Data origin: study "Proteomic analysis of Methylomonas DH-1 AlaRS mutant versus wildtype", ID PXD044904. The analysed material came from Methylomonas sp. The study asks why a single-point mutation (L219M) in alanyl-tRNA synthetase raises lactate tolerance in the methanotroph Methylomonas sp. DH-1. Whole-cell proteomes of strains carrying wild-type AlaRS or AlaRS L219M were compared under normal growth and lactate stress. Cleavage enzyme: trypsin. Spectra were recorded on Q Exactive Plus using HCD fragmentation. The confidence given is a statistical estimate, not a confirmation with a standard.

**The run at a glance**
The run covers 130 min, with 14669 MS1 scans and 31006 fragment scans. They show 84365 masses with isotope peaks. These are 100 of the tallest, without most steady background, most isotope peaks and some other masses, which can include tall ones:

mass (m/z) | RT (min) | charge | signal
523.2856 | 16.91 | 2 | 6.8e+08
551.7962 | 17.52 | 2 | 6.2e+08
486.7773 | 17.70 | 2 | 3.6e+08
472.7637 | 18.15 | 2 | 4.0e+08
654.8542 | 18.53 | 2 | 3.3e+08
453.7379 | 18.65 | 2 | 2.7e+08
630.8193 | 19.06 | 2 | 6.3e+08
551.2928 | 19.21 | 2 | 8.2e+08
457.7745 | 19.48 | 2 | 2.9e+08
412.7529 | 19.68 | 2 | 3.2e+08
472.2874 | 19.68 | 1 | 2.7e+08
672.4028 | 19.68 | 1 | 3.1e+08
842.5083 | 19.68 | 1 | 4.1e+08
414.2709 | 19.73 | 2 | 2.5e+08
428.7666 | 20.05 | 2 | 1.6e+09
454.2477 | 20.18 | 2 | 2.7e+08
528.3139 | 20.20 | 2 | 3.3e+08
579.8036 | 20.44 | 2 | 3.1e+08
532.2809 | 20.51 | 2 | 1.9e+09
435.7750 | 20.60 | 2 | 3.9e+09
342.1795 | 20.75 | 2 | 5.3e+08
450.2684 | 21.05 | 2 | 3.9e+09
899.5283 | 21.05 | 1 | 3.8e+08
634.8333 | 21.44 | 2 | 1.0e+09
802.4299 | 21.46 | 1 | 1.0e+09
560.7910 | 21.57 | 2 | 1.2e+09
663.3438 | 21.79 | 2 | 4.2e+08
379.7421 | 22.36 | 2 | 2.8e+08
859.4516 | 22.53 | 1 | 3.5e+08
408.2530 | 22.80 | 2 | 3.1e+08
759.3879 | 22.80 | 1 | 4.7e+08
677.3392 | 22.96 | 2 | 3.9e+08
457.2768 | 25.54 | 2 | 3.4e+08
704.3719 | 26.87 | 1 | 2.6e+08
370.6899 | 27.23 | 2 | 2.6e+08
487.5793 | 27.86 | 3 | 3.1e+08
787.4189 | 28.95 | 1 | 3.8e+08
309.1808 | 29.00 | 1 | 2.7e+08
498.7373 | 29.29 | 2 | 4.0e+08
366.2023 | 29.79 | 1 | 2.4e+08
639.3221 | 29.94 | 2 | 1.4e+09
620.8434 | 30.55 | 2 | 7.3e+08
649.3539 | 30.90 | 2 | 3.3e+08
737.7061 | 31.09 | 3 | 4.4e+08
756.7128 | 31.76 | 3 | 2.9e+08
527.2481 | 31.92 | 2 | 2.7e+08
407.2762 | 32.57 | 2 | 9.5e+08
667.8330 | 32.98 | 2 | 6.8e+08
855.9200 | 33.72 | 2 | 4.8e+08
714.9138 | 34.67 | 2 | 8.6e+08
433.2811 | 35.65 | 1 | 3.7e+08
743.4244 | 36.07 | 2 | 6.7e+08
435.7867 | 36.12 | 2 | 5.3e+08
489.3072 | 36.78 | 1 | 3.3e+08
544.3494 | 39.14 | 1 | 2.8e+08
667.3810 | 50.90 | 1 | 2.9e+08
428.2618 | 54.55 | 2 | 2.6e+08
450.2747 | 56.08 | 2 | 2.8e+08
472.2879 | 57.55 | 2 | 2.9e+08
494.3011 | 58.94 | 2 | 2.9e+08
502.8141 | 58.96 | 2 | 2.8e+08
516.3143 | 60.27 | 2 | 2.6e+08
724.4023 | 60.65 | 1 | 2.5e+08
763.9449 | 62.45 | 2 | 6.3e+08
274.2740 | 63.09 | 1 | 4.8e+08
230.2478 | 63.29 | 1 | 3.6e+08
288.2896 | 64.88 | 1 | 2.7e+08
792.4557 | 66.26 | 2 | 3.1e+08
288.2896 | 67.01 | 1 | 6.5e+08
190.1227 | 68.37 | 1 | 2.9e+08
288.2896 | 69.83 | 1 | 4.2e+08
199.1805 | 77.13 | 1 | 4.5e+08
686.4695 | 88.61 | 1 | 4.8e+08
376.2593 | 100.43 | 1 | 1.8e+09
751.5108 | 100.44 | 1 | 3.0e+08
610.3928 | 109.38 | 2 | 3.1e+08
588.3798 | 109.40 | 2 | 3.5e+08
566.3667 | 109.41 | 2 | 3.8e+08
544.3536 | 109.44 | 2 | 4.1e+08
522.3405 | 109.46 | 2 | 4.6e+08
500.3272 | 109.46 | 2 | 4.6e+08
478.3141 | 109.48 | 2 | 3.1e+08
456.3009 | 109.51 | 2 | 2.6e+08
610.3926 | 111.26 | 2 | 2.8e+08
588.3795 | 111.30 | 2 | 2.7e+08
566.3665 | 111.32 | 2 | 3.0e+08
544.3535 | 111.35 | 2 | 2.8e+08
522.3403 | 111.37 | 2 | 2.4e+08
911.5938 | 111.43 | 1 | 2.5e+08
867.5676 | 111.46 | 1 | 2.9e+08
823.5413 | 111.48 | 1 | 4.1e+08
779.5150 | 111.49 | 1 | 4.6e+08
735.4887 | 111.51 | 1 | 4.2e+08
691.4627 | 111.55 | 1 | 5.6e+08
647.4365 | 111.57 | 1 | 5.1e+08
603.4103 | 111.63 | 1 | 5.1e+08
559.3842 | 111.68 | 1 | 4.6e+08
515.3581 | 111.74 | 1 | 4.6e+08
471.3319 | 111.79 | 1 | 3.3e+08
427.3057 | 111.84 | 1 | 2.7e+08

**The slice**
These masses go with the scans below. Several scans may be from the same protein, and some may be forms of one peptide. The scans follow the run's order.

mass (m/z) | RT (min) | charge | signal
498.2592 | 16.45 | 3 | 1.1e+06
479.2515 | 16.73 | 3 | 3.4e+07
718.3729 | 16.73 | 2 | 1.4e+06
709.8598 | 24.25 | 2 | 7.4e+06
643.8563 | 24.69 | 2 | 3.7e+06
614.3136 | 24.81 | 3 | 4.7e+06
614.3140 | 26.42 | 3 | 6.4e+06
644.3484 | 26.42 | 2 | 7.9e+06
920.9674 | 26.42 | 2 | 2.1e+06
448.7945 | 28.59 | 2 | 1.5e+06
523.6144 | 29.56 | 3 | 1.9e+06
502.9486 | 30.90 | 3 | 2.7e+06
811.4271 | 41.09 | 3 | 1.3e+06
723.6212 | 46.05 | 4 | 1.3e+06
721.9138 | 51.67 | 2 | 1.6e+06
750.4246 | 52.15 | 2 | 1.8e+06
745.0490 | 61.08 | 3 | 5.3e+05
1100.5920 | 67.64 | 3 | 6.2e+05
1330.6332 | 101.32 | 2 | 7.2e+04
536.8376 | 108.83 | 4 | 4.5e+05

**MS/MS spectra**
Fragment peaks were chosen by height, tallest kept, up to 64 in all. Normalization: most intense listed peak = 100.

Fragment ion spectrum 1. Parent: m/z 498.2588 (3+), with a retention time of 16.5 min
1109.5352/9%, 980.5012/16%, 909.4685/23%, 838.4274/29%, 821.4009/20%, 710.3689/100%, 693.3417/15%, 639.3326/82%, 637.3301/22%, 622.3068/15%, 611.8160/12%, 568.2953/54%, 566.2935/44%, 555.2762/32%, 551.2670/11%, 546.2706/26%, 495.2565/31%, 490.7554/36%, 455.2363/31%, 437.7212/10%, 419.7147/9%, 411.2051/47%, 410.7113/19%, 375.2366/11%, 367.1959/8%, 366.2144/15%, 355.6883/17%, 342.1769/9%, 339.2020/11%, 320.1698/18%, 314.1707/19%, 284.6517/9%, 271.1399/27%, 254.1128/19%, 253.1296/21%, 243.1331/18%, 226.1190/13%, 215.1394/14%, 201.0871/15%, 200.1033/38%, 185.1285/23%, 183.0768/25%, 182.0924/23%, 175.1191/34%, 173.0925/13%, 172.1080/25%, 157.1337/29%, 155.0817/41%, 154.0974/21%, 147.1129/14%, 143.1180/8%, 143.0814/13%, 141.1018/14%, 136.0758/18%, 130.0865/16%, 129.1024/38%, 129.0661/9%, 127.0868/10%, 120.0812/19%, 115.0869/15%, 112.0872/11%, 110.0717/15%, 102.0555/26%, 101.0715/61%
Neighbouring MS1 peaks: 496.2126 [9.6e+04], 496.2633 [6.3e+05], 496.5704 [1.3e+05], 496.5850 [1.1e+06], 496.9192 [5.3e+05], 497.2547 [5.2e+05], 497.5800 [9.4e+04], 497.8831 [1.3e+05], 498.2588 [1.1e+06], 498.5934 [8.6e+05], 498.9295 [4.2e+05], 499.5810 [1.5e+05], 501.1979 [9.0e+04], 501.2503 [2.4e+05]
First choice: QAALEAAQAAAQH(+57.02)R
Certainty: medium
Other possibilities: none
Source protein: Flagellar motor protein MotB (A1356_14760, A0A291IPT8, Methylomonas koyamae), if the peptide is right
What each peak is: 101.0715 = a1; 102.0555 = Imm-E; 110.0717 = Imm-H; 112.0872 = Imm-R-17; 115.0869 = AA-28 internal; 143.0814 = AA internal; 157.1337 = AL-28 internal; 172.1080 = a2; 173.0925 = EA-28 internal; 175.1191 = y1; 182.0924 = b2-18; 183.0768 = b2-17; 185.1285 = AL internal; 200.1033 = b2; 201.0871 = EA internal; 215.1394 = LE-28 internal; 243.1331 = LE internal; 253.1296 = b3-18; 254.1128 = b3-17; 271.1399 = b3; 284.6517 = y4^2; 314.1707 = ALE internal; 320.1698 = y5^2; 342.1769 = AAQA internal; 355.6883 = y6^2; 366.2144 = b4-18; 367.1959 = b4-17; 411.2051 = y7-17^2; 419.7147 = y7^2; 455.2363 = y8^2; 490.7554 = y9^2; 495.2565 = b5-18; 546.2706 = y10-18^2; 551.2670 = y4-17; 555.2762 = y10^2; 566.2935 = b6-18; 568.2953 = y4; 611.8160 = y11^2; 622.3068 = y5-17; 637.3301 = b7-18; 639.3326 = y5; 693.3417 = y6-17; 710.3689 = y6; 821.4009 = y7-17; 838.4274 = y7; 909.4685 = y8; 980.5012 = y9; 1109.5352 = y10

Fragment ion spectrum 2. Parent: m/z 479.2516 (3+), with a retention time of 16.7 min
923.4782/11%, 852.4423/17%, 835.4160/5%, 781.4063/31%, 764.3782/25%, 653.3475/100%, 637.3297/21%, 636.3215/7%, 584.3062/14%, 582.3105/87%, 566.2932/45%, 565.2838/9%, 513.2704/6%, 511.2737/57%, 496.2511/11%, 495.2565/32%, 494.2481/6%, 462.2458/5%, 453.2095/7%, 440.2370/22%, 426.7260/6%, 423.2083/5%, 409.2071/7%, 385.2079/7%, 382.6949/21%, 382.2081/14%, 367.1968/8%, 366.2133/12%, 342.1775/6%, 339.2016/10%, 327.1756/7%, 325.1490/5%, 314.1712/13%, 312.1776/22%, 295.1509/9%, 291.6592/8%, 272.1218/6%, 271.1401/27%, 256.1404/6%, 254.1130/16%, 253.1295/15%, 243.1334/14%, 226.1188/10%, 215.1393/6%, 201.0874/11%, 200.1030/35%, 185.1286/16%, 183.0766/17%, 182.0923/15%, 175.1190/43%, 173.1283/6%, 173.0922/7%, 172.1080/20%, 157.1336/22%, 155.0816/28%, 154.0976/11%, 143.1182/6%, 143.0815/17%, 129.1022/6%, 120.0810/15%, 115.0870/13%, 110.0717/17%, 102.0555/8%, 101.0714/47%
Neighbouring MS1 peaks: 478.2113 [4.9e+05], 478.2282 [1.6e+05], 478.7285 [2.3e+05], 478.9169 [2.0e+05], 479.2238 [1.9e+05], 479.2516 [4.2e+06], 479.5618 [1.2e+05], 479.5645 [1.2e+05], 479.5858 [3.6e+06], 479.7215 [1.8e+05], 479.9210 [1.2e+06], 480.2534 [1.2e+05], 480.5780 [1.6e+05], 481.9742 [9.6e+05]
First choice: QAALEAAQAAAQHR
Certainty: high
Other possibilities: none
Source protein: Flagellar motor protein MotB (A1356_14760, A0A291IPT8, Methylomonas koyamae)
What each peak is: 101.0714 = a1; 102.0555 = Imm-E; 110.0717 = Imm-H; 115.0870 = AA-28 internal; 143.0815 = AA internal; 157.1336 = AL-28 internal; 172.1080 = a2; 173.0922 = EA-28 internal; 175.1190 = y1; 182.0923 = b2-18; 183.0766 = b2-17; 185.1286 = AL internal; 200.1030 = b2; 201.0874 = EA internal; 215.1393 = LE-28 internal; 243.1334 = LE internal; 253.1295 = b3-18; 254.1130 = b3-17; 256.1404 = y4^2; 271.1401 = b3; 272.1218 = EAA internal; 291.6592 = y5^2; 295.1509 = y2-17; 312.1776 = y2; 314.1712 = ALE internal; 327.1756 = y6^2; 342.1775 = AAQA internal; 366.2133 = b4-18; 367.1968 = b4-17; 382.6949 = y7-17^2; 385.2079 = AALE internal; 423.2083 = y3-17; 426.7260 = y8^2; 440.2370 = y3; 462.2458 = y9^2; 494.2481 = y4-17; 495.2565 = b5-18; 511.2737 = y4; 513.2704 = b5; 565.2838 = y5-17; 566.2932 = b6-18; 582.3105 = y5; 584.3062 = b6; 636.3215 = y6-17; 637.3297 = b7-18; 653.3475 = y6; 764.3782 = y7-17; 781.4063 = y7; 835.4160 = y8-17; 852.4423 = y8; 923.4782 = y9

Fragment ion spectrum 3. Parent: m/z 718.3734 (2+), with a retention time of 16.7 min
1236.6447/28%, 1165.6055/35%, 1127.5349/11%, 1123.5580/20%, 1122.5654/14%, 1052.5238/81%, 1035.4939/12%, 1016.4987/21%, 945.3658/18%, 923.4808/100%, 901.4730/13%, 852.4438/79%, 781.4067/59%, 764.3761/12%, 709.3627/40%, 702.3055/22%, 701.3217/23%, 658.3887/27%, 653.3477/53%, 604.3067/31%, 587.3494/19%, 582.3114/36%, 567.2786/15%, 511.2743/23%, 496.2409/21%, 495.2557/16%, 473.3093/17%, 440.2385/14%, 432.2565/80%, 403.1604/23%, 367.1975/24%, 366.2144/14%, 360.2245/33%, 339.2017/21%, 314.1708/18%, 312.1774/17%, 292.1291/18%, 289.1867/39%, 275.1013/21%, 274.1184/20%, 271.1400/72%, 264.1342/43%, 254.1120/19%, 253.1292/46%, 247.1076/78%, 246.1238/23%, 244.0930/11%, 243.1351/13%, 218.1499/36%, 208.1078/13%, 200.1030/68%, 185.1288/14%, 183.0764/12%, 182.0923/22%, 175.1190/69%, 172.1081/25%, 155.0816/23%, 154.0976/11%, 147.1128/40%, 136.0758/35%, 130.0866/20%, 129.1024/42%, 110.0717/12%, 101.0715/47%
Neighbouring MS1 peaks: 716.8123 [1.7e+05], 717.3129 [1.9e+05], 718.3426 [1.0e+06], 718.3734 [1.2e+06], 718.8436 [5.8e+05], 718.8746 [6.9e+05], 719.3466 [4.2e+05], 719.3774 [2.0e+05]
The same neutral mass as scan 2, in a different charge state and at about the same time. The peaks in common include that scan's y2, y3, y4, y5, y6, y7, y8 and y9.
First choice: QAALEAAQAAAQHR
Certainty: high
Other possibilities: none
Source protein: Flagellar motor protein MotB (A1356_14760, A0A291IPT8, Methylomonas koyamae)
What each peak is: 101.0715 = a1; 110.0717 = Imm-H; 172.1081 = a2; 175.1190 = y1; 182.0923 = b2-18; 183.0764 = b2-17; 185.1288 = AL internal; 200.1030 = b2; 243.1351 = LE internal; 253.1292 = b3-18; 254.1120 = b3-17; 271.1400 = b3; 312.1774 = y2; 314.1708 = ALE internal; 366.2144 = b4-18; 367.1975 = b4-17; 440.2385 = y3; 495.2557 = b5-18; 496.2409 = b5-17; 511.2743 = y4; 567.2786 = b6-17; 582.3114 = y5; 653.3477 = y6; 709.3627 = prec-18^2; 764.3761 = y7-17; 781.4067 = y7; 852.4438 = y8; 923.4808 = y9; 1035.4939 = y10-17; 1052.5238 = y10; 1165.6055 = y11; 1236.6447 = y12

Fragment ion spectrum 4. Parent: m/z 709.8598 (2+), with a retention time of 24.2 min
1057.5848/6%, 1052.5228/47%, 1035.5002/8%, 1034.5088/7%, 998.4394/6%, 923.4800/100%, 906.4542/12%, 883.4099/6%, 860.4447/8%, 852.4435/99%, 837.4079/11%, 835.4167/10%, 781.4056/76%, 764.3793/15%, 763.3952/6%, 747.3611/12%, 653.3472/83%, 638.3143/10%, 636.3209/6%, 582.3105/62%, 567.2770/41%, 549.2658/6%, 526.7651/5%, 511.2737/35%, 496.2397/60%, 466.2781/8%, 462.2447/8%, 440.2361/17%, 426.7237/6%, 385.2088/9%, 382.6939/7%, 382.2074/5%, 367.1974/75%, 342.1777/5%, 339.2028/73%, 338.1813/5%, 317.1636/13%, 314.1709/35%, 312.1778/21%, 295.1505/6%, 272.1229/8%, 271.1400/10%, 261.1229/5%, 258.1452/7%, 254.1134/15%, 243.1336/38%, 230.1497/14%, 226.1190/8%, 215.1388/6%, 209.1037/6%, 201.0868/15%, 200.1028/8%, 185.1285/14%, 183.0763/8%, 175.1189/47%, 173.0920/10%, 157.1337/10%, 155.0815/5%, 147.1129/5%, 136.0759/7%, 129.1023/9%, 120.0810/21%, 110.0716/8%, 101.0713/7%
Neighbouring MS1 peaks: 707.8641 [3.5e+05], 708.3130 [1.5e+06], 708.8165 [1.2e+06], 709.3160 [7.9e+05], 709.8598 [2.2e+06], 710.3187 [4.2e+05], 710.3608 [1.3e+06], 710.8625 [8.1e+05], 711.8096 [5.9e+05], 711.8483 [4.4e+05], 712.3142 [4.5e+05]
Relative to scan 3, the neutral mass is about 17.03 Da lighter. Recurring here: that scan's y3, y4, y5, y6, y7, y8, y9 and y10. Shifted by that mass: that scan's b2 to 183.0763, b3 to 254.1134.
First choice: (-17.03)-QAALEAAQAAAQHR
Certainty: high
Other possibilities: none
Source protein: Flagellar motor protein MotB (A1356_14760, A0A291IPT8, Methylomonas koyamae)
What each peak is: 101.0713 = Imm-Q; 110.0716 = Imm-H; 155.0815 = a2; 157.1337 = AL-28 internal; 173.0920 = EA-28 internal; 175.1189 = y1; 183.0763 = b2; 185.1285 = AL internal; 200.1028 = AQ internal; 201.0868 = EA internal; 215.1388 = LE-28 internal; 226.1190 = a3; 243.1336 = LE internal; 254.1134 = b3; 271.1400 = AAQ internal; 272.1229 = EAA internal; 295.1505 = y2-17; 312.1778 = y2; 314.1709 = ALE internal; 339.2028 = a4; 342.1777 = AAQA internal; 367.1974 = b4; 382.6939 = y7-17^2; 385.2088 = AALE internal; 426.7237 = y8^2; 440.2361 = y3; 462.2447 = y9^2; 496.2397 = b5; 511.2737 = y4; 526.7651 = y10^2; 549.2658 = b6-18; 567.2770 = b6; 582.3105 = y5; 636.3209 = y6-17; 638.3143 = b7; 653.3472 = y6; 764.3793 = y7-17; 781.4056 = y7; 835.4167 = y8-17; 837.4079 = b9; 852.4435 = y8; 906.4542 = y9-17; 923.4800 = y9; 1034.5088 = y10-18; 1035.5002 = y10-17; 1052.5228 = y10

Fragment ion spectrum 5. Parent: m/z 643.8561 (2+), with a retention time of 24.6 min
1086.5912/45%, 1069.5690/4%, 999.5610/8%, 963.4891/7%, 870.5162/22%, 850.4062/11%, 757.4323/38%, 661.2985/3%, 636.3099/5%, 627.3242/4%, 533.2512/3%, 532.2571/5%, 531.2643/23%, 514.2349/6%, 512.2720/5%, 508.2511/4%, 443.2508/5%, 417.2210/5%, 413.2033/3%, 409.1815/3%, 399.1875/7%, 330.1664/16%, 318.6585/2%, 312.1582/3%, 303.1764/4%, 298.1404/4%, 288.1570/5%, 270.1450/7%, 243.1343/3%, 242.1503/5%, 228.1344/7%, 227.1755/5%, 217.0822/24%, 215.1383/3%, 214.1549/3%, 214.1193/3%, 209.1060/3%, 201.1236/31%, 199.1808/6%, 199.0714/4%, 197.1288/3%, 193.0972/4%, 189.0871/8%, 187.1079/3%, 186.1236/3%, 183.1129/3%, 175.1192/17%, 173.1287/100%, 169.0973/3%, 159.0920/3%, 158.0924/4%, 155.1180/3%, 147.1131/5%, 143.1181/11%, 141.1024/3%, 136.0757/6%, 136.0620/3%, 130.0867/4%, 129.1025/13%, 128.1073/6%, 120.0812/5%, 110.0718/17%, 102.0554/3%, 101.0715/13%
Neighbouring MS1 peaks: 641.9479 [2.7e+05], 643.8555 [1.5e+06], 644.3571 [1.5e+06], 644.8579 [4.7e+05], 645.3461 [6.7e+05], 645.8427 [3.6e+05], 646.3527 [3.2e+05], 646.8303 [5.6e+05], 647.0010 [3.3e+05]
First choice: TVSELLINNGAR
Certainty: high
Other possibilities: none
Source protein: Flagellar motor protein MotB (A1356_14760, A0A291IPT8, Methylomonas koyamae)
What each peak is: 102.0554 = Imm-E; 158.0924 = y1-17; 169.0973 = VS-18 internal; 173.1287 = a2; 175.1192 = y1; 183.1129 = b2-18; 187.1079 = VS internal; 189.0871 = SE-28 internal; 199.0714 = SE-18 internal; 199.1808 = LL-28 internal; 201.1236 = b2; 215.1383 = EL-28 internal; 217.0822 = SE internal; 227.1755 = LL internal; 228.1344 = IN internal; 243.1343 = EL internal; 270.1450 = b3-18; 288.1570 = b3; 303.1764 = y3; 312.1582 = SEL-18 internal; 330.1664 = SEL internal; 399.1875 = b4-18; 417.2210 = y4; 443.2508 = SELL internal; 512.2720 = b5-18; 514.2349 = y5-17; 531.2643 = y5; 627.3242 = y6-17; 757.4323 = y7; 870.5162 = y8; 999.5610 = y9; 1069.5690 = y10-17; 1086.5912 = y10

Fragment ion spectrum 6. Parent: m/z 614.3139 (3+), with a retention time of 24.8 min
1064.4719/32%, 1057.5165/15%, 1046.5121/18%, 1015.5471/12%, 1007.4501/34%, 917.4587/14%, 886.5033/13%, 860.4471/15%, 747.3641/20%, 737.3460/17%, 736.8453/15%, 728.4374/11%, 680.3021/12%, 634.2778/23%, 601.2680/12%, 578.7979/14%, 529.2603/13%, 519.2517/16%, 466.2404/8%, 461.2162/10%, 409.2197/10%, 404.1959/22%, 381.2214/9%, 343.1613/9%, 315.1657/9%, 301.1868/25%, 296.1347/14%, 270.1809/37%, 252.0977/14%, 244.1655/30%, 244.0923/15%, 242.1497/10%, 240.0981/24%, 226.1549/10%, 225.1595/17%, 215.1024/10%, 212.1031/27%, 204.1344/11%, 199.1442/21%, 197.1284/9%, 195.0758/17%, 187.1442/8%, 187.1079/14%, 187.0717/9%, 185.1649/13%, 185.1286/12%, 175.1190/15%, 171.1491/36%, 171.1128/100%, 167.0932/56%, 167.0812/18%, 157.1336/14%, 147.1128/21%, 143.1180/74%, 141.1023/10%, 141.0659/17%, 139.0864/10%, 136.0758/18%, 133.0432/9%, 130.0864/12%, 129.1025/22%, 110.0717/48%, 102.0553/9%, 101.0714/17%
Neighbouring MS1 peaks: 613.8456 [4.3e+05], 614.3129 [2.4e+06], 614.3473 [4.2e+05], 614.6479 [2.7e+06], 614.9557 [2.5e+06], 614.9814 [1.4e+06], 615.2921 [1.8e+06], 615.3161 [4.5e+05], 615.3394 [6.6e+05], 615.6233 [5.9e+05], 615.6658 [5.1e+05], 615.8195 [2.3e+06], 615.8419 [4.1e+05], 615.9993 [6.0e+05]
First choice: VAVVISAH(+57.02)PDYIDC(+57.02)PK
Certainty: low
Other possibilities: VAVVISAHPD(+57.02)YIDC(+57.02)PK [very low]; VAVVISAHPDYID(+57.02)C(+57.02)PK [very low]
Source protein: Flagellar motor protein MotB (A1356_14760, A0A291IPT8, Methylomonas koyamae), if the peptide is right
What each peak is for the leading candidate: 110.0717 = Imm-H; 129.1025 = y1-18; 130.0864 = y1-17; 133.0432 = Imm-C(cam); 136.0758 = Imm-Y; 143.1180 = a2; 147.1128 = y1; 171.1128 = b2; 226.1549 = y2-18; 244.1655 = y2; 270.1809 = b3; 404.1959 = y3; 466.2404 = ISAH(+57.02) internal; 601.2680 = y9^2; 680.3021 = y11^2; 736.8453 = y12^2; 737.3460 = y12^2 isotope; 1007.4501 = y8

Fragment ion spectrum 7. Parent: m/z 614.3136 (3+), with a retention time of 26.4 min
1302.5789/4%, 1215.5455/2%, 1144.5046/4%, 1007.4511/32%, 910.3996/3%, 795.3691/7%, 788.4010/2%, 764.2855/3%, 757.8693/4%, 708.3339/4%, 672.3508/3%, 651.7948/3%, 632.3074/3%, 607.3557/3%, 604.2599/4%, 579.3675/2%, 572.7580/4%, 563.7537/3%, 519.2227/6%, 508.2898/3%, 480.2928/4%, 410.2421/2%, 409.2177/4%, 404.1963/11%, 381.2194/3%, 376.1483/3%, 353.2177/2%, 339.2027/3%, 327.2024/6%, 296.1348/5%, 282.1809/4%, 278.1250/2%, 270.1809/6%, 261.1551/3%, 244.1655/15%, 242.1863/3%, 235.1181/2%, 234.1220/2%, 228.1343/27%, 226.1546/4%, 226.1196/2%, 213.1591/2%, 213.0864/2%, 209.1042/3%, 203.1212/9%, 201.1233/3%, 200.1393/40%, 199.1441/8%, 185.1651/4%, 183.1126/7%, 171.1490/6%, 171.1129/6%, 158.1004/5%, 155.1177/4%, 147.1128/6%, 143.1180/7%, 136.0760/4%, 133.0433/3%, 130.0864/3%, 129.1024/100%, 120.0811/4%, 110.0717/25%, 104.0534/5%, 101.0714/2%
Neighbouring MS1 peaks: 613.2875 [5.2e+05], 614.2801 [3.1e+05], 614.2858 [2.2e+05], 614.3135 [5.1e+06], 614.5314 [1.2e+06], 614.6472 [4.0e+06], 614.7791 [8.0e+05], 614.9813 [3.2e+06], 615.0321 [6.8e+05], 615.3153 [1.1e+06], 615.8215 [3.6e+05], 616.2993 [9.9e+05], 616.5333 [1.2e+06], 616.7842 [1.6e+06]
First choice: (+57.02)-VAVVISAHPDYIDC(+57.02)PK
Certainty: medium
Other possibilities: none
Source protein: Flagellar motor protein MotB (A1356_14760, A0A291IPT8, Methylomonas koyamae), if the peptide is right
What each peak is: 110.0717 = Imm-H; 129.1024 = a1; 130.0864 = y1-17; 133.0433 = Imm-C(cam); 136.0760 = Imm-Y; 143.1180 = AV-28 internal; 147.1128 = y1; 171.1129 = AV internal; 171.1490 = VV-28 internal; 183.1126 = IS-18 internal; 185.1651 = VI-28 internal; 199.1441 = VV internal; 200.1393 = a2; 201.1233 = IS internal; 209.1042 = AH internal; 213.0864 = PD internal; 213.1591 = VI internal; 226.1546 = y2-18; 228.1343 = b2; 235.1181 = HP internal; 244.1655 = y2; 270.1809 = AVV internal; 278.1250 = SAH-18 internal; 296.1348 = SAH internal; 327.2024 = b3; 376.1483 = PDY internal; 404.1963 = y3; 409.2177 = ISAH internal; 519.2227 = y4; 563.7537 = y9-18^2; 572.7580 = y9^2; 604.2599 = PDYID internal; 632.3074 = y5; 651.7948 = y11^2; 708.3339 = y12^2; 757.8693 = y13^2; 795.3691 = y6; 910.3996 = y7; 1007.4511 = y8; 1144.5046 = y9; 1215.5455 = y10; 1302.5789 = y11

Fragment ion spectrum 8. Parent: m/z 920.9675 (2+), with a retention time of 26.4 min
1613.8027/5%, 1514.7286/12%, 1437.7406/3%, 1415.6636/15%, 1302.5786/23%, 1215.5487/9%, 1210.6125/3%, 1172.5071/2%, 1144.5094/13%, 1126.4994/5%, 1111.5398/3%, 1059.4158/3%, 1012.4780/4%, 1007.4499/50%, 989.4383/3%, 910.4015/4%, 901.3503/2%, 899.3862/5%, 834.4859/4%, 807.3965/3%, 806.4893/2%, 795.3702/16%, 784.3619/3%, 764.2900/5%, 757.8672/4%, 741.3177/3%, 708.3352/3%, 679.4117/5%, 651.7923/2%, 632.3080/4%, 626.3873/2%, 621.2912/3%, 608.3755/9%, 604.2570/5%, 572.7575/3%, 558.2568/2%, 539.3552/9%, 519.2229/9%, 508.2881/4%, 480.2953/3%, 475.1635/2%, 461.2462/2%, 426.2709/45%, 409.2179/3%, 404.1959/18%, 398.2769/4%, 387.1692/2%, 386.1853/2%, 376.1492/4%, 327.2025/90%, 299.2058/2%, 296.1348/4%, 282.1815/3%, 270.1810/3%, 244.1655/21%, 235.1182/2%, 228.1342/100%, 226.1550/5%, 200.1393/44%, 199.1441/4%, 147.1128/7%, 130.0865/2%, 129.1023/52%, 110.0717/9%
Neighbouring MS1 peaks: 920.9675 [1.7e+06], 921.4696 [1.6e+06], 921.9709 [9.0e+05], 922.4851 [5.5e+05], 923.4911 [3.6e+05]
First choice: (+57.02)-VAVVISAHPDYIDC(+57.02)PK
Certainty: medium
Other possibilities: none
Source protein: Flagellar motor protein MotB (A1356_14760, A0A291IPT8, Methylomonas koyamae), if the peptide is right
What each peak is: 110.0717 = Imm-H; 129.1023 = a1; 130.0865 = y1-17; 147.1128 = y1; 199.1441 = VV internal; 200.1393 = a2; 226.1550 = y2-18; 228.1342 = b2; 235.1182 = HP internal; 244.1655 = y2; 270.1810 = AVV internal; 296.1348 = SAH internal; 299.2058 = a3; 327.2025 = b3; 376.1492 = PDY internal; 386.1853 = y3-18; 387.1692 = y3-17; 398.2769 = a4; 404.1959 = y3; 409.2179 = ISAH internal; 426.2709 = b4; 519.2229 = y4; 539.3552 = b5; 572.7575 = y9^2; 604.2570 = PDYID internal; 608.3755 = b6-18; 626.3873 = b6; 632.3080 = y5; 651.7923 = y11^2; 679.4117 = b7-18; 708.3352 = y12^2; 757.8672 = y13^2; 764.2900 = PDYIDC(+57.02) internal; 795.3702 = y6; 806.4893 = a8; 807.3965 = y14^2; 834.4859 = b8; 910.4015 = y7; 989.4383 = y8-18; 1007.4499 = y8; 1126.4994 = y9-18; 1144.5094 = y9; 1215.5487 = y10; 1302.5786 = y11; 1415.6636 = y12; 1437.7406 = b13; 1514.7286 = y13; 1613.8027 = y14

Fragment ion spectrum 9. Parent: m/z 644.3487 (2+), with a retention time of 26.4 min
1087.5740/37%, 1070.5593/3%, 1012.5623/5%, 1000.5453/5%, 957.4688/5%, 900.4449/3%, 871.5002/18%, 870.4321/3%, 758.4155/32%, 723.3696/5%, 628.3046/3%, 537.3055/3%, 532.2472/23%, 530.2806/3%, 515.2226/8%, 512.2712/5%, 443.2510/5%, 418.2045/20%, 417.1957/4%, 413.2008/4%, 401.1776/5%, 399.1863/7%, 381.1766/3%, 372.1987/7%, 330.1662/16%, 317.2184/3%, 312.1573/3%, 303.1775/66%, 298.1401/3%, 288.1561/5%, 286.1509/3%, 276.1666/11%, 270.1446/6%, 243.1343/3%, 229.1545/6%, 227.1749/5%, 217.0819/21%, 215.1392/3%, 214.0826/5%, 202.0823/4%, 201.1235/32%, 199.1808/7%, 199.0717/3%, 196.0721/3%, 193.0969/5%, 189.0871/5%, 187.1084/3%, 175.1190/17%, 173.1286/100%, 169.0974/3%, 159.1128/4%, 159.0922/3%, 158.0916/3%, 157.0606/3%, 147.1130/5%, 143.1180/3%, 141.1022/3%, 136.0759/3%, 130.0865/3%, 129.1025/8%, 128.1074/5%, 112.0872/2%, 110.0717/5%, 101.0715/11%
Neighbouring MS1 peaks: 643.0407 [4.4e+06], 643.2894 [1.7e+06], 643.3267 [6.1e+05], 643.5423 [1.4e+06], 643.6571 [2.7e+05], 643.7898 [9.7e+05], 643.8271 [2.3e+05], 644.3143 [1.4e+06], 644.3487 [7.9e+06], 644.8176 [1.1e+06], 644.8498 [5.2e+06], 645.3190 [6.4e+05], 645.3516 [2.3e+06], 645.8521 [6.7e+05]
Against scan 5, this peptide measures about 0.99 Da heavier. Recurring here: scan 5's b2, b3, y1 and y3. Moved by the same mass: scan 5's y4 to 418.2045, y5 to 532.2472, y7 to 758.4155, y8 to 871.5002, y9 to 1000.5453.
First choice: TVSELLINN(+0.98)GAR
Certainty: high
Other possibilities: none
Source protein: Flagellar motor protein MotB (A1356_14760, A0A291IPT8, Methylomonas koyamae)
What each peak is: 112.0872 = Imm-R-17; 158.0916 = y1-17; 159.1128 = VS-28 internal; 169.0974 = VS-18 internal; 173.1286 = a2; 175.1190 = y1; 187.1084 = VS internal; 189.0871 = SE-28 internal; 199.0717 = SE-18 internal; 199.1808 = LL-28 internal; 201.1235 = b2; 215.1392 = EL-28 internal; 217.0819 = SE internal; 227.1749 = LL internal; 243.1343 = EL internal; 270.1446 = b3-18; 286.1509 = y3-17; 288.1561 = b3; 303.1775 = y3; 312.1573 = SEL-18 internal; 330.1662 = SEL internal; 399.1863 = b4-18; 401.1776 = y4-17; 417.1957 = b4; 418.2045 = y4; 443.2510 = SELL internal; 512.2712 = b5-18; 515.2226 = y5-17; 530.2806 = b5; 532.2472 = y5; 628.3046 = y6-17; 758.4155 = y7; 871.5002 = y8; 1000.5453 = y9; 1087.5740 = y10

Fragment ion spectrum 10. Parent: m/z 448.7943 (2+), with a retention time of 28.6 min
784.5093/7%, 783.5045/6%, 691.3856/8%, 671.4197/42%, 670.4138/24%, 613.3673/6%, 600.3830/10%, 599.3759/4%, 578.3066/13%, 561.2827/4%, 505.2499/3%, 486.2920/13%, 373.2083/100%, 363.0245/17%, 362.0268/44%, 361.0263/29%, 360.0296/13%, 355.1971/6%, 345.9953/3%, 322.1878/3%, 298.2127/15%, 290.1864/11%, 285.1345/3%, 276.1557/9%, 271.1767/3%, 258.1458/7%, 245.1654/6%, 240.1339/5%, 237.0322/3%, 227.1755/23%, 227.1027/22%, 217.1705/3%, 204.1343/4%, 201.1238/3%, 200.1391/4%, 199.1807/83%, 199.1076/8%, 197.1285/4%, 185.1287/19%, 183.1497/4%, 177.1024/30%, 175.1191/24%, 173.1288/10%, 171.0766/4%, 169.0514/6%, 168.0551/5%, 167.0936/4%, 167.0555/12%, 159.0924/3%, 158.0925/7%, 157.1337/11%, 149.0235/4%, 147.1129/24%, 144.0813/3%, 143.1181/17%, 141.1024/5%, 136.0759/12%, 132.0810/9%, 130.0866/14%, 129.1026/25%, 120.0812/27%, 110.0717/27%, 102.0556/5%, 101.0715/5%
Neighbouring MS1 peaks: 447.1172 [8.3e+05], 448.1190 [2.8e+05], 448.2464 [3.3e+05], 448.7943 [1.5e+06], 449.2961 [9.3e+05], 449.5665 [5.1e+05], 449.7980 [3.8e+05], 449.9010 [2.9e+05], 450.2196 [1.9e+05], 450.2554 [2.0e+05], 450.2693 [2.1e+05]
First choice: IIALLPEK
Certainty: high
Other possibilities: none
Source protein: DEAD-box ATP-dependent RNA helicase RhpA (A1356_04505, A0A291ILR0, Methylomonas koyamae)
What each peak is: 102.0556 = Imm-E; 129.1026 = y1-18; 130.0866 = y1-17; 147.1129 = y1; 199.1807 = a2; 227.1755 = b2; 258.1458 = y2-18; 276.1557 = y2; 298.2127 = b3; 355.1971 = y3-18; 373.2083 = y3; 486.2920 = y4; 599.3759 = y5; 670.4138 = y6; 783.5045 = y7

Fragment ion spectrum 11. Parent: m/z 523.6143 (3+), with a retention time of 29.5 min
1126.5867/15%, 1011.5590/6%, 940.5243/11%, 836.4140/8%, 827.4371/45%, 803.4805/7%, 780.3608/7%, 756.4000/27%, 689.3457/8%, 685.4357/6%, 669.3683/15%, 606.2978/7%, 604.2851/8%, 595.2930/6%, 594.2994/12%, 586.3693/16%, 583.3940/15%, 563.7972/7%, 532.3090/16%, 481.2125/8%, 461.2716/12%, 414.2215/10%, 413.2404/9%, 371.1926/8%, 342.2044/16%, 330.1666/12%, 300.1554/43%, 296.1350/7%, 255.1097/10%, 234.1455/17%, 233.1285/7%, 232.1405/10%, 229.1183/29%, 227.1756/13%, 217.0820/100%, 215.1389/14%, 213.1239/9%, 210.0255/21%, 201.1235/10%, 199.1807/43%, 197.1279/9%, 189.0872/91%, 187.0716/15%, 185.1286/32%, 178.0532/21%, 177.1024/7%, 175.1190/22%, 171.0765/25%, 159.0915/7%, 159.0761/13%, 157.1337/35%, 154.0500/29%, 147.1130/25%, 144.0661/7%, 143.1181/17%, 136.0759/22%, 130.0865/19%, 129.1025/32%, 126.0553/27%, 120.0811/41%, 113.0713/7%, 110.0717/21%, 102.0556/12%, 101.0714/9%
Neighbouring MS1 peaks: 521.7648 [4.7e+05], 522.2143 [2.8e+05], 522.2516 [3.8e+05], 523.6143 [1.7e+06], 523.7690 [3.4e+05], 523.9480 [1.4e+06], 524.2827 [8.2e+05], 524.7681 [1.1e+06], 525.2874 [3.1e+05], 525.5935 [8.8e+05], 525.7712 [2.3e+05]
First choice: SELIDAIASHANLSK
Certainty: high
Other possibilities: none
Source protein: DNA-binding protein HU (A1332_24035, A0A177MWK7, Methylomonas methanica)
What each peak is: 102.0556 = Imm-E; 110.0717 = Imm-H; 129.1025 = y1-18; 130.0865 = y1-17; 147.1130 = y1; 189.0872 = a2; 217.0820 = b2; 234.1455 = y2; 296.1350 = ASH internal; 300.1554 = IDA internal; 330.1666 = b3; 342.2044 = LID internal; 371.1926 = DAIA internal; 413.2404 = LIDA internal; 414.2215 = y8^2; 461.2716 = y4; 532.3090 = y5; 563.7972 = y11^2; 669.3683 = y6; 756.4000 = y7; 827.4371 = y8; 940.5243 = y9; 1011.5590 = y10; 1126.5867 = y11

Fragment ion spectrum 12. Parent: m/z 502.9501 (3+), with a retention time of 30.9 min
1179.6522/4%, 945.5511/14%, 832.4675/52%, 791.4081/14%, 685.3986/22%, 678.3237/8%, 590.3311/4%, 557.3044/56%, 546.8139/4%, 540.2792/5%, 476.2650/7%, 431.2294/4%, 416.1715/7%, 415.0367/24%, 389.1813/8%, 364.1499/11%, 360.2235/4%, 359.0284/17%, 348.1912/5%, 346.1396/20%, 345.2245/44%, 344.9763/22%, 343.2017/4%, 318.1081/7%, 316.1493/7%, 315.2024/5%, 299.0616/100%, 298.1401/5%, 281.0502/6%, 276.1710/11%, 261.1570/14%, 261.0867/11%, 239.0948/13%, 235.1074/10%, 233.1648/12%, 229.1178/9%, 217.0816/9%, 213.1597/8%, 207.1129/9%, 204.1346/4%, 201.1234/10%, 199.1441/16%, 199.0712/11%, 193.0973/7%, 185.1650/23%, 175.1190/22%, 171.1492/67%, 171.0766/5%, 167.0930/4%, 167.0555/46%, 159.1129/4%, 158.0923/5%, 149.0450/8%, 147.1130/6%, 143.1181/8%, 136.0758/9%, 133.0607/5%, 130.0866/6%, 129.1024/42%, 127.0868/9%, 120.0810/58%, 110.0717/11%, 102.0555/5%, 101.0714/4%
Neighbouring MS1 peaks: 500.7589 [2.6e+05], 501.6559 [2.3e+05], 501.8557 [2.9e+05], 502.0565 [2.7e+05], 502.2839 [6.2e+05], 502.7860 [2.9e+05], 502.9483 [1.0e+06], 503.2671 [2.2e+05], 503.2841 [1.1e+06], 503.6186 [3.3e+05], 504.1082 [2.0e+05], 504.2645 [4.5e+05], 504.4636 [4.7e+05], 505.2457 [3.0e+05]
First choice: VVESFIFKPDGLR
Certainty: high
Other possibilities: none
Source protein: Pilus assembly protein PilP (A1353_12455, A0A177MGY8, Methylomonas methanica)
What each peak is: 102.0555 = Imm-E; 120.0810 = Imm-F; 158.0923 = y1-17; 171.1492 = a2; 175.1190 = y1; 199.1441 = b2; 298.1401 = VES-18 internal; 316.1493 = VES internal; 343.2017 = y6^2; 345.2245 = y3; 346.1396 = ESF-18 internal; 348.1912 = SFI internal; 364.1499 = ESF internal; 540.2792 = y5-17; 546.8139 = y9^2; 557.3044 = y5; 590.3311 = y10^2; 685.3986 = y6; 832.4675 = y7; 945.5511 = y8; 1179.6522 = y10

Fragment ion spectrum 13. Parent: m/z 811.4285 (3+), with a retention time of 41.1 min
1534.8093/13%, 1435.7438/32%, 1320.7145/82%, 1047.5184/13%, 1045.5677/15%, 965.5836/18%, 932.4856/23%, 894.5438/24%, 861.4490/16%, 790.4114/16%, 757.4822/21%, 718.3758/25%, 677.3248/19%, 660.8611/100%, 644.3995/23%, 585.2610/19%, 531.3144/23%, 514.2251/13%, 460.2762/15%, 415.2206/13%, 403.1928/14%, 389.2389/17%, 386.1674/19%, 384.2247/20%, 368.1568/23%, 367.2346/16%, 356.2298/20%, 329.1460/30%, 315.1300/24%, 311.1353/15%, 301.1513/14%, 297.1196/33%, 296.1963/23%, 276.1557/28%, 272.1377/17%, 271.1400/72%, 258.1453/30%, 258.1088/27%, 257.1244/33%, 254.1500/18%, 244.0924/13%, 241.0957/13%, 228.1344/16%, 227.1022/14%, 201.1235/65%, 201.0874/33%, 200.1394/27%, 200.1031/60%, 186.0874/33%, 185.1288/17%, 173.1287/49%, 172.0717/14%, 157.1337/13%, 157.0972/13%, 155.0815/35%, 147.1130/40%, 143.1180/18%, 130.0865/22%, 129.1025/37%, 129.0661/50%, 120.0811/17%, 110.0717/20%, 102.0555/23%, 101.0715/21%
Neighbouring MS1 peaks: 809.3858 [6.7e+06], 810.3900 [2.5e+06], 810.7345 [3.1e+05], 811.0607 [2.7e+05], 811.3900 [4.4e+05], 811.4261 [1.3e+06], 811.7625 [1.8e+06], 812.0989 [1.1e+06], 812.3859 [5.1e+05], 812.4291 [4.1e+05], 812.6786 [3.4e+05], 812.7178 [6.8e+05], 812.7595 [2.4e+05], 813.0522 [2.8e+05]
First choice: AGAEGQAISLVDPEEAHLLAAIEK
Certainty: high
Other possibilities: none
Source protein: DEAD-box ATP-dependent RNA helicase RhpA (A1356_04505, A0A291ILR0, Methylomonas koyamae)
What each peak is: 101.0715 = a2; 102.0555 = Imm-E; 110.0717 = Imm-H; 129.0661 = b2; 129.1025 = y1-18; 130.0865 = y1-17; 147.1130 = y1; 157.1337 = AI-28 internal; 173.1287 = IS-28 internal; 185.1288 = AI internal; 186.0874 = GQ internal; 200.1031 = b3; 201.0874 = AE internal; 201.1235 = IS internal; 227.1022 = PE internal; 257.1244 = GQA internal; 258.1088 = GAE internal; 258.1453 = y2-18; 276.1557 = y2; 297.1196 = EGQ-18 internal; 301.1513 = a4; 311.1353 = b4-18; 315.1300 = EGQ internal; 329.1460 = b4; 368.1568 = b5-18; 386.1674 = b5; 389.2389 = y3; 415.2206 = SLVD internal; 460.2762 = y4; 514.2251 = b6; 531.3144 = y5; 585.2610 = b7; 644.3995 = y6; 660.8611 = y12^2; 677.3248 = PEEAHL internal; 718.3758 = y13^2; 757.4822 = y7; 894.5438 = y8; 965.5836 = y9; 1320.7145 = y12; 1435.7438 = y13; 1534.8093 = y14

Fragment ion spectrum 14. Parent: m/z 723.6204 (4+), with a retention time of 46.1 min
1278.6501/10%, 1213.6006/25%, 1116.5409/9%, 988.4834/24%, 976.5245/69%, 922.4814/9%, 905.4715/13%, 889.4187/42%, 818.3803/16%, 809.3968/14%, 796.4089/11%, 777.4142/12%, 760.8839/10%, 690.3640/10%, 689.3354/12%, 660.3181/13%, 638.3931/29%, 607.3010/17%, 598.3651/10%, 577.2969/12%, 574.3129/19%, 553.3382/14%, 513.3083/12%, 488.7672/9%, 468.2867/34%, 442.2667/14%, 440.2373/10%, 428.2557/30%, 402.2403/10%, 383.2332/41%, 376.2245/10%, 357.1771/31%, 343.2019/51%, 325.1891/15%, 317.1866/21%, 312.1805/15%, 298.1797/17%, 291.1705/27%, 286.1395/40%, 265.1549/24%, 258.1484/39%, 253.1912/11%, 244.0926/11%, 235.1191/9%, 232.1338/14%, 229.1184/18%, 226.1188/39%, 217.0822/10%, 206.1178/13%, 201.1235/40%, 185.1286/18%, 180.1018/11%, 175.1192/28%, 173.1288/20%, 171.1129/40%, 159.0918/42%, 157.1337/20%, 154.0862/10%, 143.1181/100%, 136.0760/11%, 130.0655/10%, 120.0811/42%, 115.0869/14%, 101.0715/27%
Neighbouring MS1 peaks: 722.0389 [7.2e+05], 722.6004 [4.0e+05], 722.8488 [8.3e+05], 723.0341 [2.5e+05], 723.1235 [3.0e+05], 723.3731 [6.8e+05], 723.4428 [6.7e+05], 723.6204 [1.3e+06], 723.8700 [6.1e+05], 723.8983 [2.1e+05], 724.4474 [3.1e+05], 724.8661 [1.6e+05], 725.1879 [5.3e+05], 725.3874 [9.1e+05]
First choice: GLDIDQLPHVVNFDLPQVAEDYVHR isolated at M+2
Certainty: fairly high
Other possibilities: none
Source protein: DEAD-box ATP-dependent RNA helicase RhpA (A1356_04505, A0A291ILR0, Methylomonas koyamae)
What each peak is: 101.0715 = Imm-Q; 120.0811 = Imm-F; 136.0760 = Imm-Y; 143.1181 = a2; 171.1129 = b2; 175.1192 = y1; 258.1484 = a3; 286.1395 = b3; 312.1805 = y2; 325.1891 = PQV internal; 357.1771 = IDQ internal; 574.3129 = y4; 607.3010 = y10^2; 689.3354 = y5; 818.3803 = y6; 889.4187 = y7; 988.4834 = y8; 1116.5409 = y9; 1213.6006 = y10

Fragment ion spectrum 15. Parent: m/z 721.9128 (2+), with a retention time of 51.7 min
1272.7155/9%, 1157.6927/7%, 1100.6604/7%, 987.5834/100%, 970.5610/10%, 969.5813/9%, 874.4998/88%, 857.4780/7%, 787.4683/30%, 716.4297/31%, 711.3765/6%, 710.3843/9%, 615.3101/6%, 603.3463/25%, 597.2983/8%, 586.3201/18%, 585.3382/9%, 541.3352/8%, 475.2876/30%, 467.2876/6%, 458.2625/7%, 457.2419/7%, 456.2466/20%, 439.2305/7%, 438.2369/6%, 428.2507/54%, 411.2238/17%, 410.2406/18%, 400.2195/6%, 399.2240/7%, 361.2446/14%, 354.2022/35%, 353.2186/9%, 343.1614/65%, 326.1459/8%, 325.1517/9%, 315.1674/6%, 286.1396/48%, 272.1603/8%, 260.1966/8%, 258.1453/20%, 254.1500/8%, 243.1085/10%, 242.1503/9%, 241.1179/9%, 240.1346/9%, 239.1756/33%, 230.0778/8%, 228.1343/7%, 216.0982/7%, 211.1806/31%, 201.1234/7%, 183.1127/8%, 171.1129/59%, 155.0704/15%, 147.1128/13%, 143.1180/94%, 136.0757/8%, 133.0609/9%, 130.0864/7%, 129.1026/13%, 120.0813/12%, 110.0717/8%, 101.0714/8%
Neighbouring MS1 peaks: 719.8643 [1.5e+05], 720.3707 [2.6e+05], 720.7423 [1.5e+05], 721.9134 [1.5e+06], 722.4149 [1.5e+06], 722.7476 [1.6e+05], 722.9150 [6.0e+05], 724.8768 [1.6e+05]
First choice: GLDGILSAIQNTLK
Certainty: high
Other possibilities: none
Source protein: DNA-binding protein HU (A1332_24035, A0A177MWK7, Methylomonas methanica)
What each peak is: 101.0714 = Imm-Q; 129.1026 = y1-18; 130.0864 = y1-17; 143.1180 = a2; 147.1128 = y1; 171.1129 = b2; 183.1127 = LS-18 internal; 201.1234 = LS internal; 216.0982 = NT internal; 242.1503 = IQ internal; 243.1085 = QN internal; 254.1500 = LSA-18 internal; 258.1453 = a3; 260.1966 = y2; 272.1603 = LSA internal; 286.1396 = b3; 315.1674 = a4; 325.1517 = b4-18; 343.1614 = b4; 361.2446 = y3; 399.2240 = LDGI internal; 400.2195 = SAIQ internal; 428.2507 = a5; 438.2369 = b5-18; 456.2466 = b5; 457.2419 = IQNT internal; 458.2625 = y4-17; 475.2876 = y4; 585.3382 = y5-18; 586.3201 = y5-17; 603.3463 = y5; 716.4297 = y6; 787.4683 = y7; 857.4780 = y8-17; 874.4998 = y8; 969.5813 = y9-18; 970.5610 = y9-17; 987.5834 = y9; 1100.6604 = y10; 1157.6927 = y11; 1272.7155 = y12

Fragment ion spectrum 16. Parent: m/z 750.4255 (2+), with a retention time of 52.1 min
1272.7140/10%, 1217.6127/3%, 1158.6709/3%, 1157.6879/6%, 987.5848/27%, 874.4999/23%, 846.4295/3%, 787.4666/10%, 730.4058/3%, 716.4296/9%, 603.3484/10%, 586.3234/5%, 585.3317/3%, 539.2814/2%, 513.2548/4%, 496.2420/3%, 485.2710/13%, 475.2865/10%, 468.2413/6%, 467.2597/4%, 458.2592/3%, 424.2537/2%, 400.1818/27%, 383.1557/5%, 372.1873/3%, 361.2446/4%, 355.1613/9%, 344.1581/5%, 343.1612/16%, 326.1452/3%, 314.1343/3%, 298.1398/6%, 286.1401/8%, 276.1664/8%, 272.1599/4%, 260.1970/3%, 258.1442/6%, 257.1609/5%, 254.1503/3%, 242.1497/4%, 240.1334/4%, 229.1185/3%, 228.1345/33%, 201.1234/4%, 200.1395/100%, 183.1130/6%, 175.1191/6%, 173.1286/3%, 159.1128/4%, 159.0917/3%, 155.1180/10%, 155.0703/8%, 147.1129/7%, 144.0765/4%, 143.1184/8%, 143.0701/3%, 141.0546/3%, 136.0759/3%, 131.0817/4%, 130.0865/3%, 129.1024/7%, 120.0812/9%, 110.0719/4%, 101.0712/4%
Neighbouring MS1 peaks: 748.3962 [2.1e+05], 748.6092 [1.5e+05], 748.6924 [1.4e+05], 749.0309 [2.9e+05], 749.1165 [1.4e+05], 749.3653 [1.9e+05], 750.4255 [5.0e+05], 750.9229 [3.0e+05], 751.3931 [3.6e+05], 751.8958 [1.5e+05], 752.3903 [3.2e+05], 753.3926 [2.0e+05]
Relative to scan 15, this peptide measures about 57.03 Da heavier. The peaks in common include scan 15's y4, y5, y6, y7, y8, y9, y11 and y12. Shifted by that mass: that scan's b2 to 228.1345, b3 to 343.1612, b4 to 400.1818.
First choice: (+57.02)-GLDGILSAIQNTLK
Certainty: medium
Other possibilities: none
Source protein: DNA-binding protein HU (A1332_24035, A0A177MWK7, Methylomonas methanica), if the peptide is right
What each peak is: 101.0712 = Imm-Q; 129.1024 = y1-18; 130.0865 = y1-17; 147.1129 = y1; 173.1286 = LS-28 internal; 183.1130 = LS-18 internal; 200.1395 = a2; 201.1234 = LS internal; 228.1345 = b2; 229.1185 = LD internal; 242.1497 = IQ internal; 254.1503 = LSA-18 internal; 260.1970 = y2; 272.1599 = LSA internal; 286.1401 = LDG internal; 326.1452 = QNT-18 internal; 343.1612 = b3; 344.1581 = QNT internal; 361.2446 = y3; 372.1873 = a4; 400.1818 = b4; 458.2592 = y4-17; 475.2865 = y4; 585.3317 = y5-18; 586.3234 = y5-17; 603.3484 = y5; 716.4296 = y6; 787.4666 = y7; 874.4999 = y8; 987.5848 = y9; 1157.6879 = y11; 1272.7140 = y12

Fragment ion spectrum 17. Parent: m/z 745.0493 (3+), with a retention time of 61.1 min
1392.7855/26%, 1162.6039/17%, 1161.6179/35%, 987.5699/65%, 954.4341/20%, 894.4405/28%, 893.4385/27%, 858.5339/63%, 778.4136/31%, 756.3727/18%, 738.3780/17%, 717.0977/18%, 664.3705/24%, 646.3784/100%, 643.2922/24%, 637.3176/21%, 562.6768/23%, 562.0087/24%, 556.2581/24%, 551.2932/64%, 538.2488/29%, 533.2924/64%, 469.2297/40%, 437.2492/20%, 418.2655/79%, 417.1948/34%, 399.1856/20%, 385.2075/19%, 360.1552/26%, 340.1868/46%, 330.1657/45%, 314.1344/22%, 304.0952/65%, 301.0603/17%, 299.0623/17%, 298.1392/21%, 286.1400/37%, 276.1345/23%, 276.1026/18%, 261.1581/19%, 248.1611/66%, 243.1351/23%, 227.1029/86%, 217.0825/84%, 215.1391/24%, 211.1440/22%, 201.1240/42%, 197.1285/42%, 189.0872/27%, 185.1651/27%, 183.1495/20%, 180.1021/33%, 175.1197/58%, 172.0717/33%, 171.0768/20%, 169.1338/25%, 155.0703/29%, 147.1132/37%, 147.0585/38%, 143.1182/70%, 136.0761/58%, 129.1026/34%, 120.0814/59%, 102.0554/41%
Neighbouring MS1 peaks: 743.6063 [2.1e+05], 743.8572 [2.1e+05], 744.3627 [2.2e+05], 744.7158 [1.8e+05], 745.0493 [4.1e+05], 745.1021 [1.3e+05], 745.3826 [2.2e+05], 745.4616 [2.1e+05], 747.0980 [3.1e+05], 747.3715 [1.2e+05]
First choice: none found

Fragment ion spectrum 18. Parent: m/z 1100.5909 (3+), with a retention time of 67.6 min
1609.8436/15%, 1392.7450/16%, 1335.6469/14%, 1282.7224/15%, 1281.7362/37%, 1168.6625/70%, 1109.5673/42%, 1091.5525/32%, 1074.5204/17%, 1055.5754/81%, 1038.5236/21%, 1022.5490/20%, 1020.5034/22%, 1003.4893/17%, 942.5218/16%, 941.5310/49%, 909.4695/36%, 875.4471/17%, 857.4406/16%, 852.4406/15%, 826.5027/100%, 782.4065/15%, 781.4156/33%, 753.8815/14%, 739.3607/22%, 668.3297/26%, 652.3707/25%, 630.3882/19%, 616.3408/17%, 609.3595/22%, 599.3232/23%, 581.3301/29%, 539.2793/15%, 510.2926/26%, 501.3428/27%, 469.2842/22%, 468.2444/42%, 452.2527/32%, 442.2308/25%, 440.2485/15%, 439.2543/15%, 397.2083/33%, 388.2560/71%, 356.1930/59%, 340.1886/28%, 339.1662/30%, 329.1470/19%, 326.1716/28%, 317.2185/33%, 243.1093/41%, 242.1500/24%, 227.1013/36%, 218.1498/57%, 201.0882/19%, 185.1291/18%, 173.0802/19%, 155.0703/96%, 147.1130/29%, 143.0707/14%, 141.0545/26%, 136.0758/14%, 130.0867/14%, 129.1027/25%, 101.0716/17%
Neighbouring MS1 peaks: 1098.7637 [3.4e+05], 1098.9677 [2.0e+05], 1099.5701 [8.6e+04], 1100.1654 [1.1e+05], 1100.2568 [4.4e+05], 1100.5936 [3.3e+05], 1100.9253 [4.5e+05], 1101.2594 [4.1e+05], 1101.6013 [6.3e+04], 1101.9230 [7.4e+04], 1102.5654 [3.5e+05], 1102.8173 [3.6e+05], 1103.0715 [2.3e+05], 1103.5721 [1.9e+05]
First choice: QNLLFSATYAPEIGALAEQLLNDPVEIAVAK isolated at M+1
Certainty: high
Other possibilities: none
Source protein: DEAD-box ATP-dependent RNA helicase RhpA (A1356_04505, A0A291ILR0, Methylomonas koyamae)
What each peak is: 101.0716 = a1; 129.1027 = y1-18; 130.0867 = y1-17; 136.0758 = Imm-Y; 147.1130 = y1; 185.1291 = AL internal; 201.0882 = AE internal; 218.1498 = y2; 227.1013 = PE internal; 242.1500 = QL internal; 243.1093 = b2; 317.2185 = y3; 326.1716 = PVE internal; 329.1470 = AEQ internal; 339.1662 = b3-17; 340.1886 = PEI internal; 356.1930 = b3; 388.2560 = y4; 397.2083 = PEIG internal; 439.2543 = PVEI internal; 442.2308 = LAEQ internal; 452.2527 = b4-17; 468.2444 = PEIGA internal; 469.2842 = b4; 501.3428 = y5; 510.2926 = PVEIA internal; 581.3301 = PEIGAL internal; 599.3232 = b5-17; 609.3595 = PVEIAV internal; 616.3408 = b5; 630.3882 = y6; 826.5027 = y8; 857.4406 = b8-18; 941.5310 = y9; 1020.5034 = b9-18; 1038.5236 = b9; 1055.5754 = y10; 1091.5525 = b10-18; 1109.5673 = b10; 1168.6625 = y11; 1281.7362 = y12; 1335.6469 = b12

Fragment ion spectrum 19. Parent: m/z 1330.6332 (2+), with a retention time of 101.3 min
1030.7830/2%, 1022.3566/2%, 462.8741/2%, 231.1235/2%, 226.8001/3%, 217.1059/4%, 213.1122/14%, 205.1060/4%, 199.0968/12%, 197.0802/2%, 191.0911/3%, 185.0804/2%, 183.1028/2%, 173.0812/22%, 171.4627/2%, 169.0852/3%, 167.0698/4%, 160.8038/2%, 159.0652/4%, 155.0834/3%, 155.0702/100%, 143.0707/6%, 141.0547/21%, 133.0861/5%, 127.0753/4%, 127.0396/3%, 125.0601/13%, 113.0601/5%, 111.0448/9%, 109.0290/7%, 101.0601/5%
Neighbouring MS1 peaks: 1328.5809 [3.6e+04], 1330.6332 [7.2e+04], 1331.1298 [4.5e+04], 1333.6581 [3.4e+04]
First choice: no reliable match

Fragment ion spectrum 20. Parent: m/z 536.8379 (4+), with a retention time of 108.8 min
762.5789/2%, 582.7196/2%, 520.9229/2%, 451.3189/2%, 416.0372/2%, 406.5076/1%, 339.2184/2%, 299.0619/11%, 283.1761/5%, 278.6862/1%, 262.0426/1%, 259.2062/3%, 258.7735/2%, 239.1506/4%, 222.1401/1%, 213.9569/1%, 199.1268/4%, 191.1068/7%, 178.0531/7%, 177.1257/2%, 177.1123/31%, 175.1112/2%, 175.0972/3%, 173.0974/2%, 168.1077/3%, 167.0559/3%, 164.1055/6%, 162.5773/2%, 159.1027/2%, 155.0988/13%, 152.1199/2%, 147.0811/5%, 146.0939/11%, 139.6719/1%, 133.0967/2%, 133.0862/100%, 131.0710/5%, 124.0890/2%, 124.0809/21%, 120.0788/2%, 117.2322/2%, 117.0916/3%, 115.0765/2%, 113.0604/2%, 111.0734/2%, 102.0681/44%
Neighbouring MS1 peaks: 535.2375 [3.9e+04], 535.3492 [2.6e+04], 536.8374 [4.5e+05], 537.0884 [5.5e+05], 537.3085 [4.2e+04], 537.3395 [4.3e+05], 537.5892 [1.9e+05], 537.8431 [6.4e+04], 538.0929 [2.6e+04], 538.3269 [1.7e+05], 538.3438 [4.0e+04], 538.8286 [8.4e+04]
First choice: no reliable match

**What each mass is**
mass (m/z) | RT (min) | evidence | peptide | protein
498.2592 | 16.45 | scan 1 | QAALEAAQAAAQH(+57.02)R (uncertain) | Flagellar motor protein MotB (A0A291IPT8), if the peptide is right
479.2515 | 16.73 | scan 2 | QAALEAAQAAAQHR | Flagellar motor protein MotB (A0A291IPT8)
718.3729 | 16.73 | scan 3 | QAALEAAQAAAQHR | Flagellar motor protein MotB (A0A291IPT8)
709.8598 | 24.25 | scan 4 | (-17.03)-QAALEAAQAAAQHR | Flagellar motor protein MotB (A0A291IPT8)
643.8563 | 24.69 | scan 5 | TVSELLINNGAR | Flagellar motor protein MotB (A0A291IPT8)
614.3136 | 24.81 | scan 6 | VAVVISAH(+57.02)PDYIDC(+57.02)PK (uncertain) | Flagellar motor protein MotB (A0A291IPT8), if the peptide is right
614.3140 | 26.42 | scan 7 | (+57.02)-VAVVISAHPDYIDC(+57.02)PK (uncertain) | Flagellar motor protein MotB (A0A291IPT8), if the peptide is right
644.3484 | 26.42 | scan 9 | TVSELLINN(+0.98)GAR | Flagellar motor protein MotB (A0A291IPT8)
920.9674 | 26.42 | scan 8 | (+57.02)-VAVVISAHPDYIDC(+57.02)PK (uncertain) | Flagellar motor protein MotB (A0A291IPT8), if the peptide is right
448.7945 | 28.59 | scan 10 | IIALLPEK | DEAD-box ATP-dependent RNA helicase RhpA (A0A291ILR0)
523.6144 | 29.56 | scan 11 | SELIDAIASHANLSK | DNA-binding protein HU (A0A177MWK7)
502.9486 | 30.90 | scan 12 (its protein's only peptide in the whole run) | VVESFIFKPDGLR | Pilus assembly protein PilP (A0A177MGY8) (rests on one peptide)
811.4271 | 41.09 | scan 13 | AGAEGQAISLVDPEEAHLLAAIEK | DEAD-box ATP-dependent RNA helicase RhpA (A0A291ILR0)
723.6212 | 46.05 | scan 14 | GLDIDQLPHVVNFDLPQVAEDYVHR isolated at M+2 | DEAD-box ATP-dependent RNA helicase RhpA (A0A291ILR0)
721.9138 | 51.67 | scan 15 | GLDGILSAIQNTLK | DNA-binding protein HU (A0A177MWK7)
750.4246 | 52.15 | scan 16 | (+57.02)-GLDGILSAIQNTLK (uncertain) | DNA-binding protein HU (A0A177MWK7), if the peptide is right
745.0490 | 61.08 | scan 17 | unassigned | -
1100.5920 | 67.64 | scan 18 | QNLLFSATYAPEIGALAEQLLNDPVEIAVAK isolated at M+1 | DEAD-box ATP-dependent RNA helicase RhpA (A0A291ILR0)
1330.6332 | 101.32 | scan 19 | unassigned | -
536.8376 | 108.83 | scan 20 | unassigned | -

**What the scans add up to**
- Scans 2, 3, 4, 5 and 9: 2 peptides of Flagellar motor protein MotB (A1356_14760, A0A291IPT8, Methylomonas koyamae). These scans cover residues 78-91 and 178-189 of its 231 residues. Scans 1, 6, 7 and 8 may belong here too.
- Scans 10, 13, 14 and 18: 4 peptides of DEAD-box ATP-dependent RNA helicase RhpA (A1356_04505, A0A291ILR0, Methylomonas koyamae). These scans cover residues 172-179, 181-211, 307-331 and 338-361 of its 434 residues.
- Scans 11 and 15: 2 peptides of DNA-binding protein HU (A1332_24035, A0A177MWK7, Methylomonas methanica). These scans cover residues 4-18 and 24-37 of its 91 residues. Scan 16 may belong here too.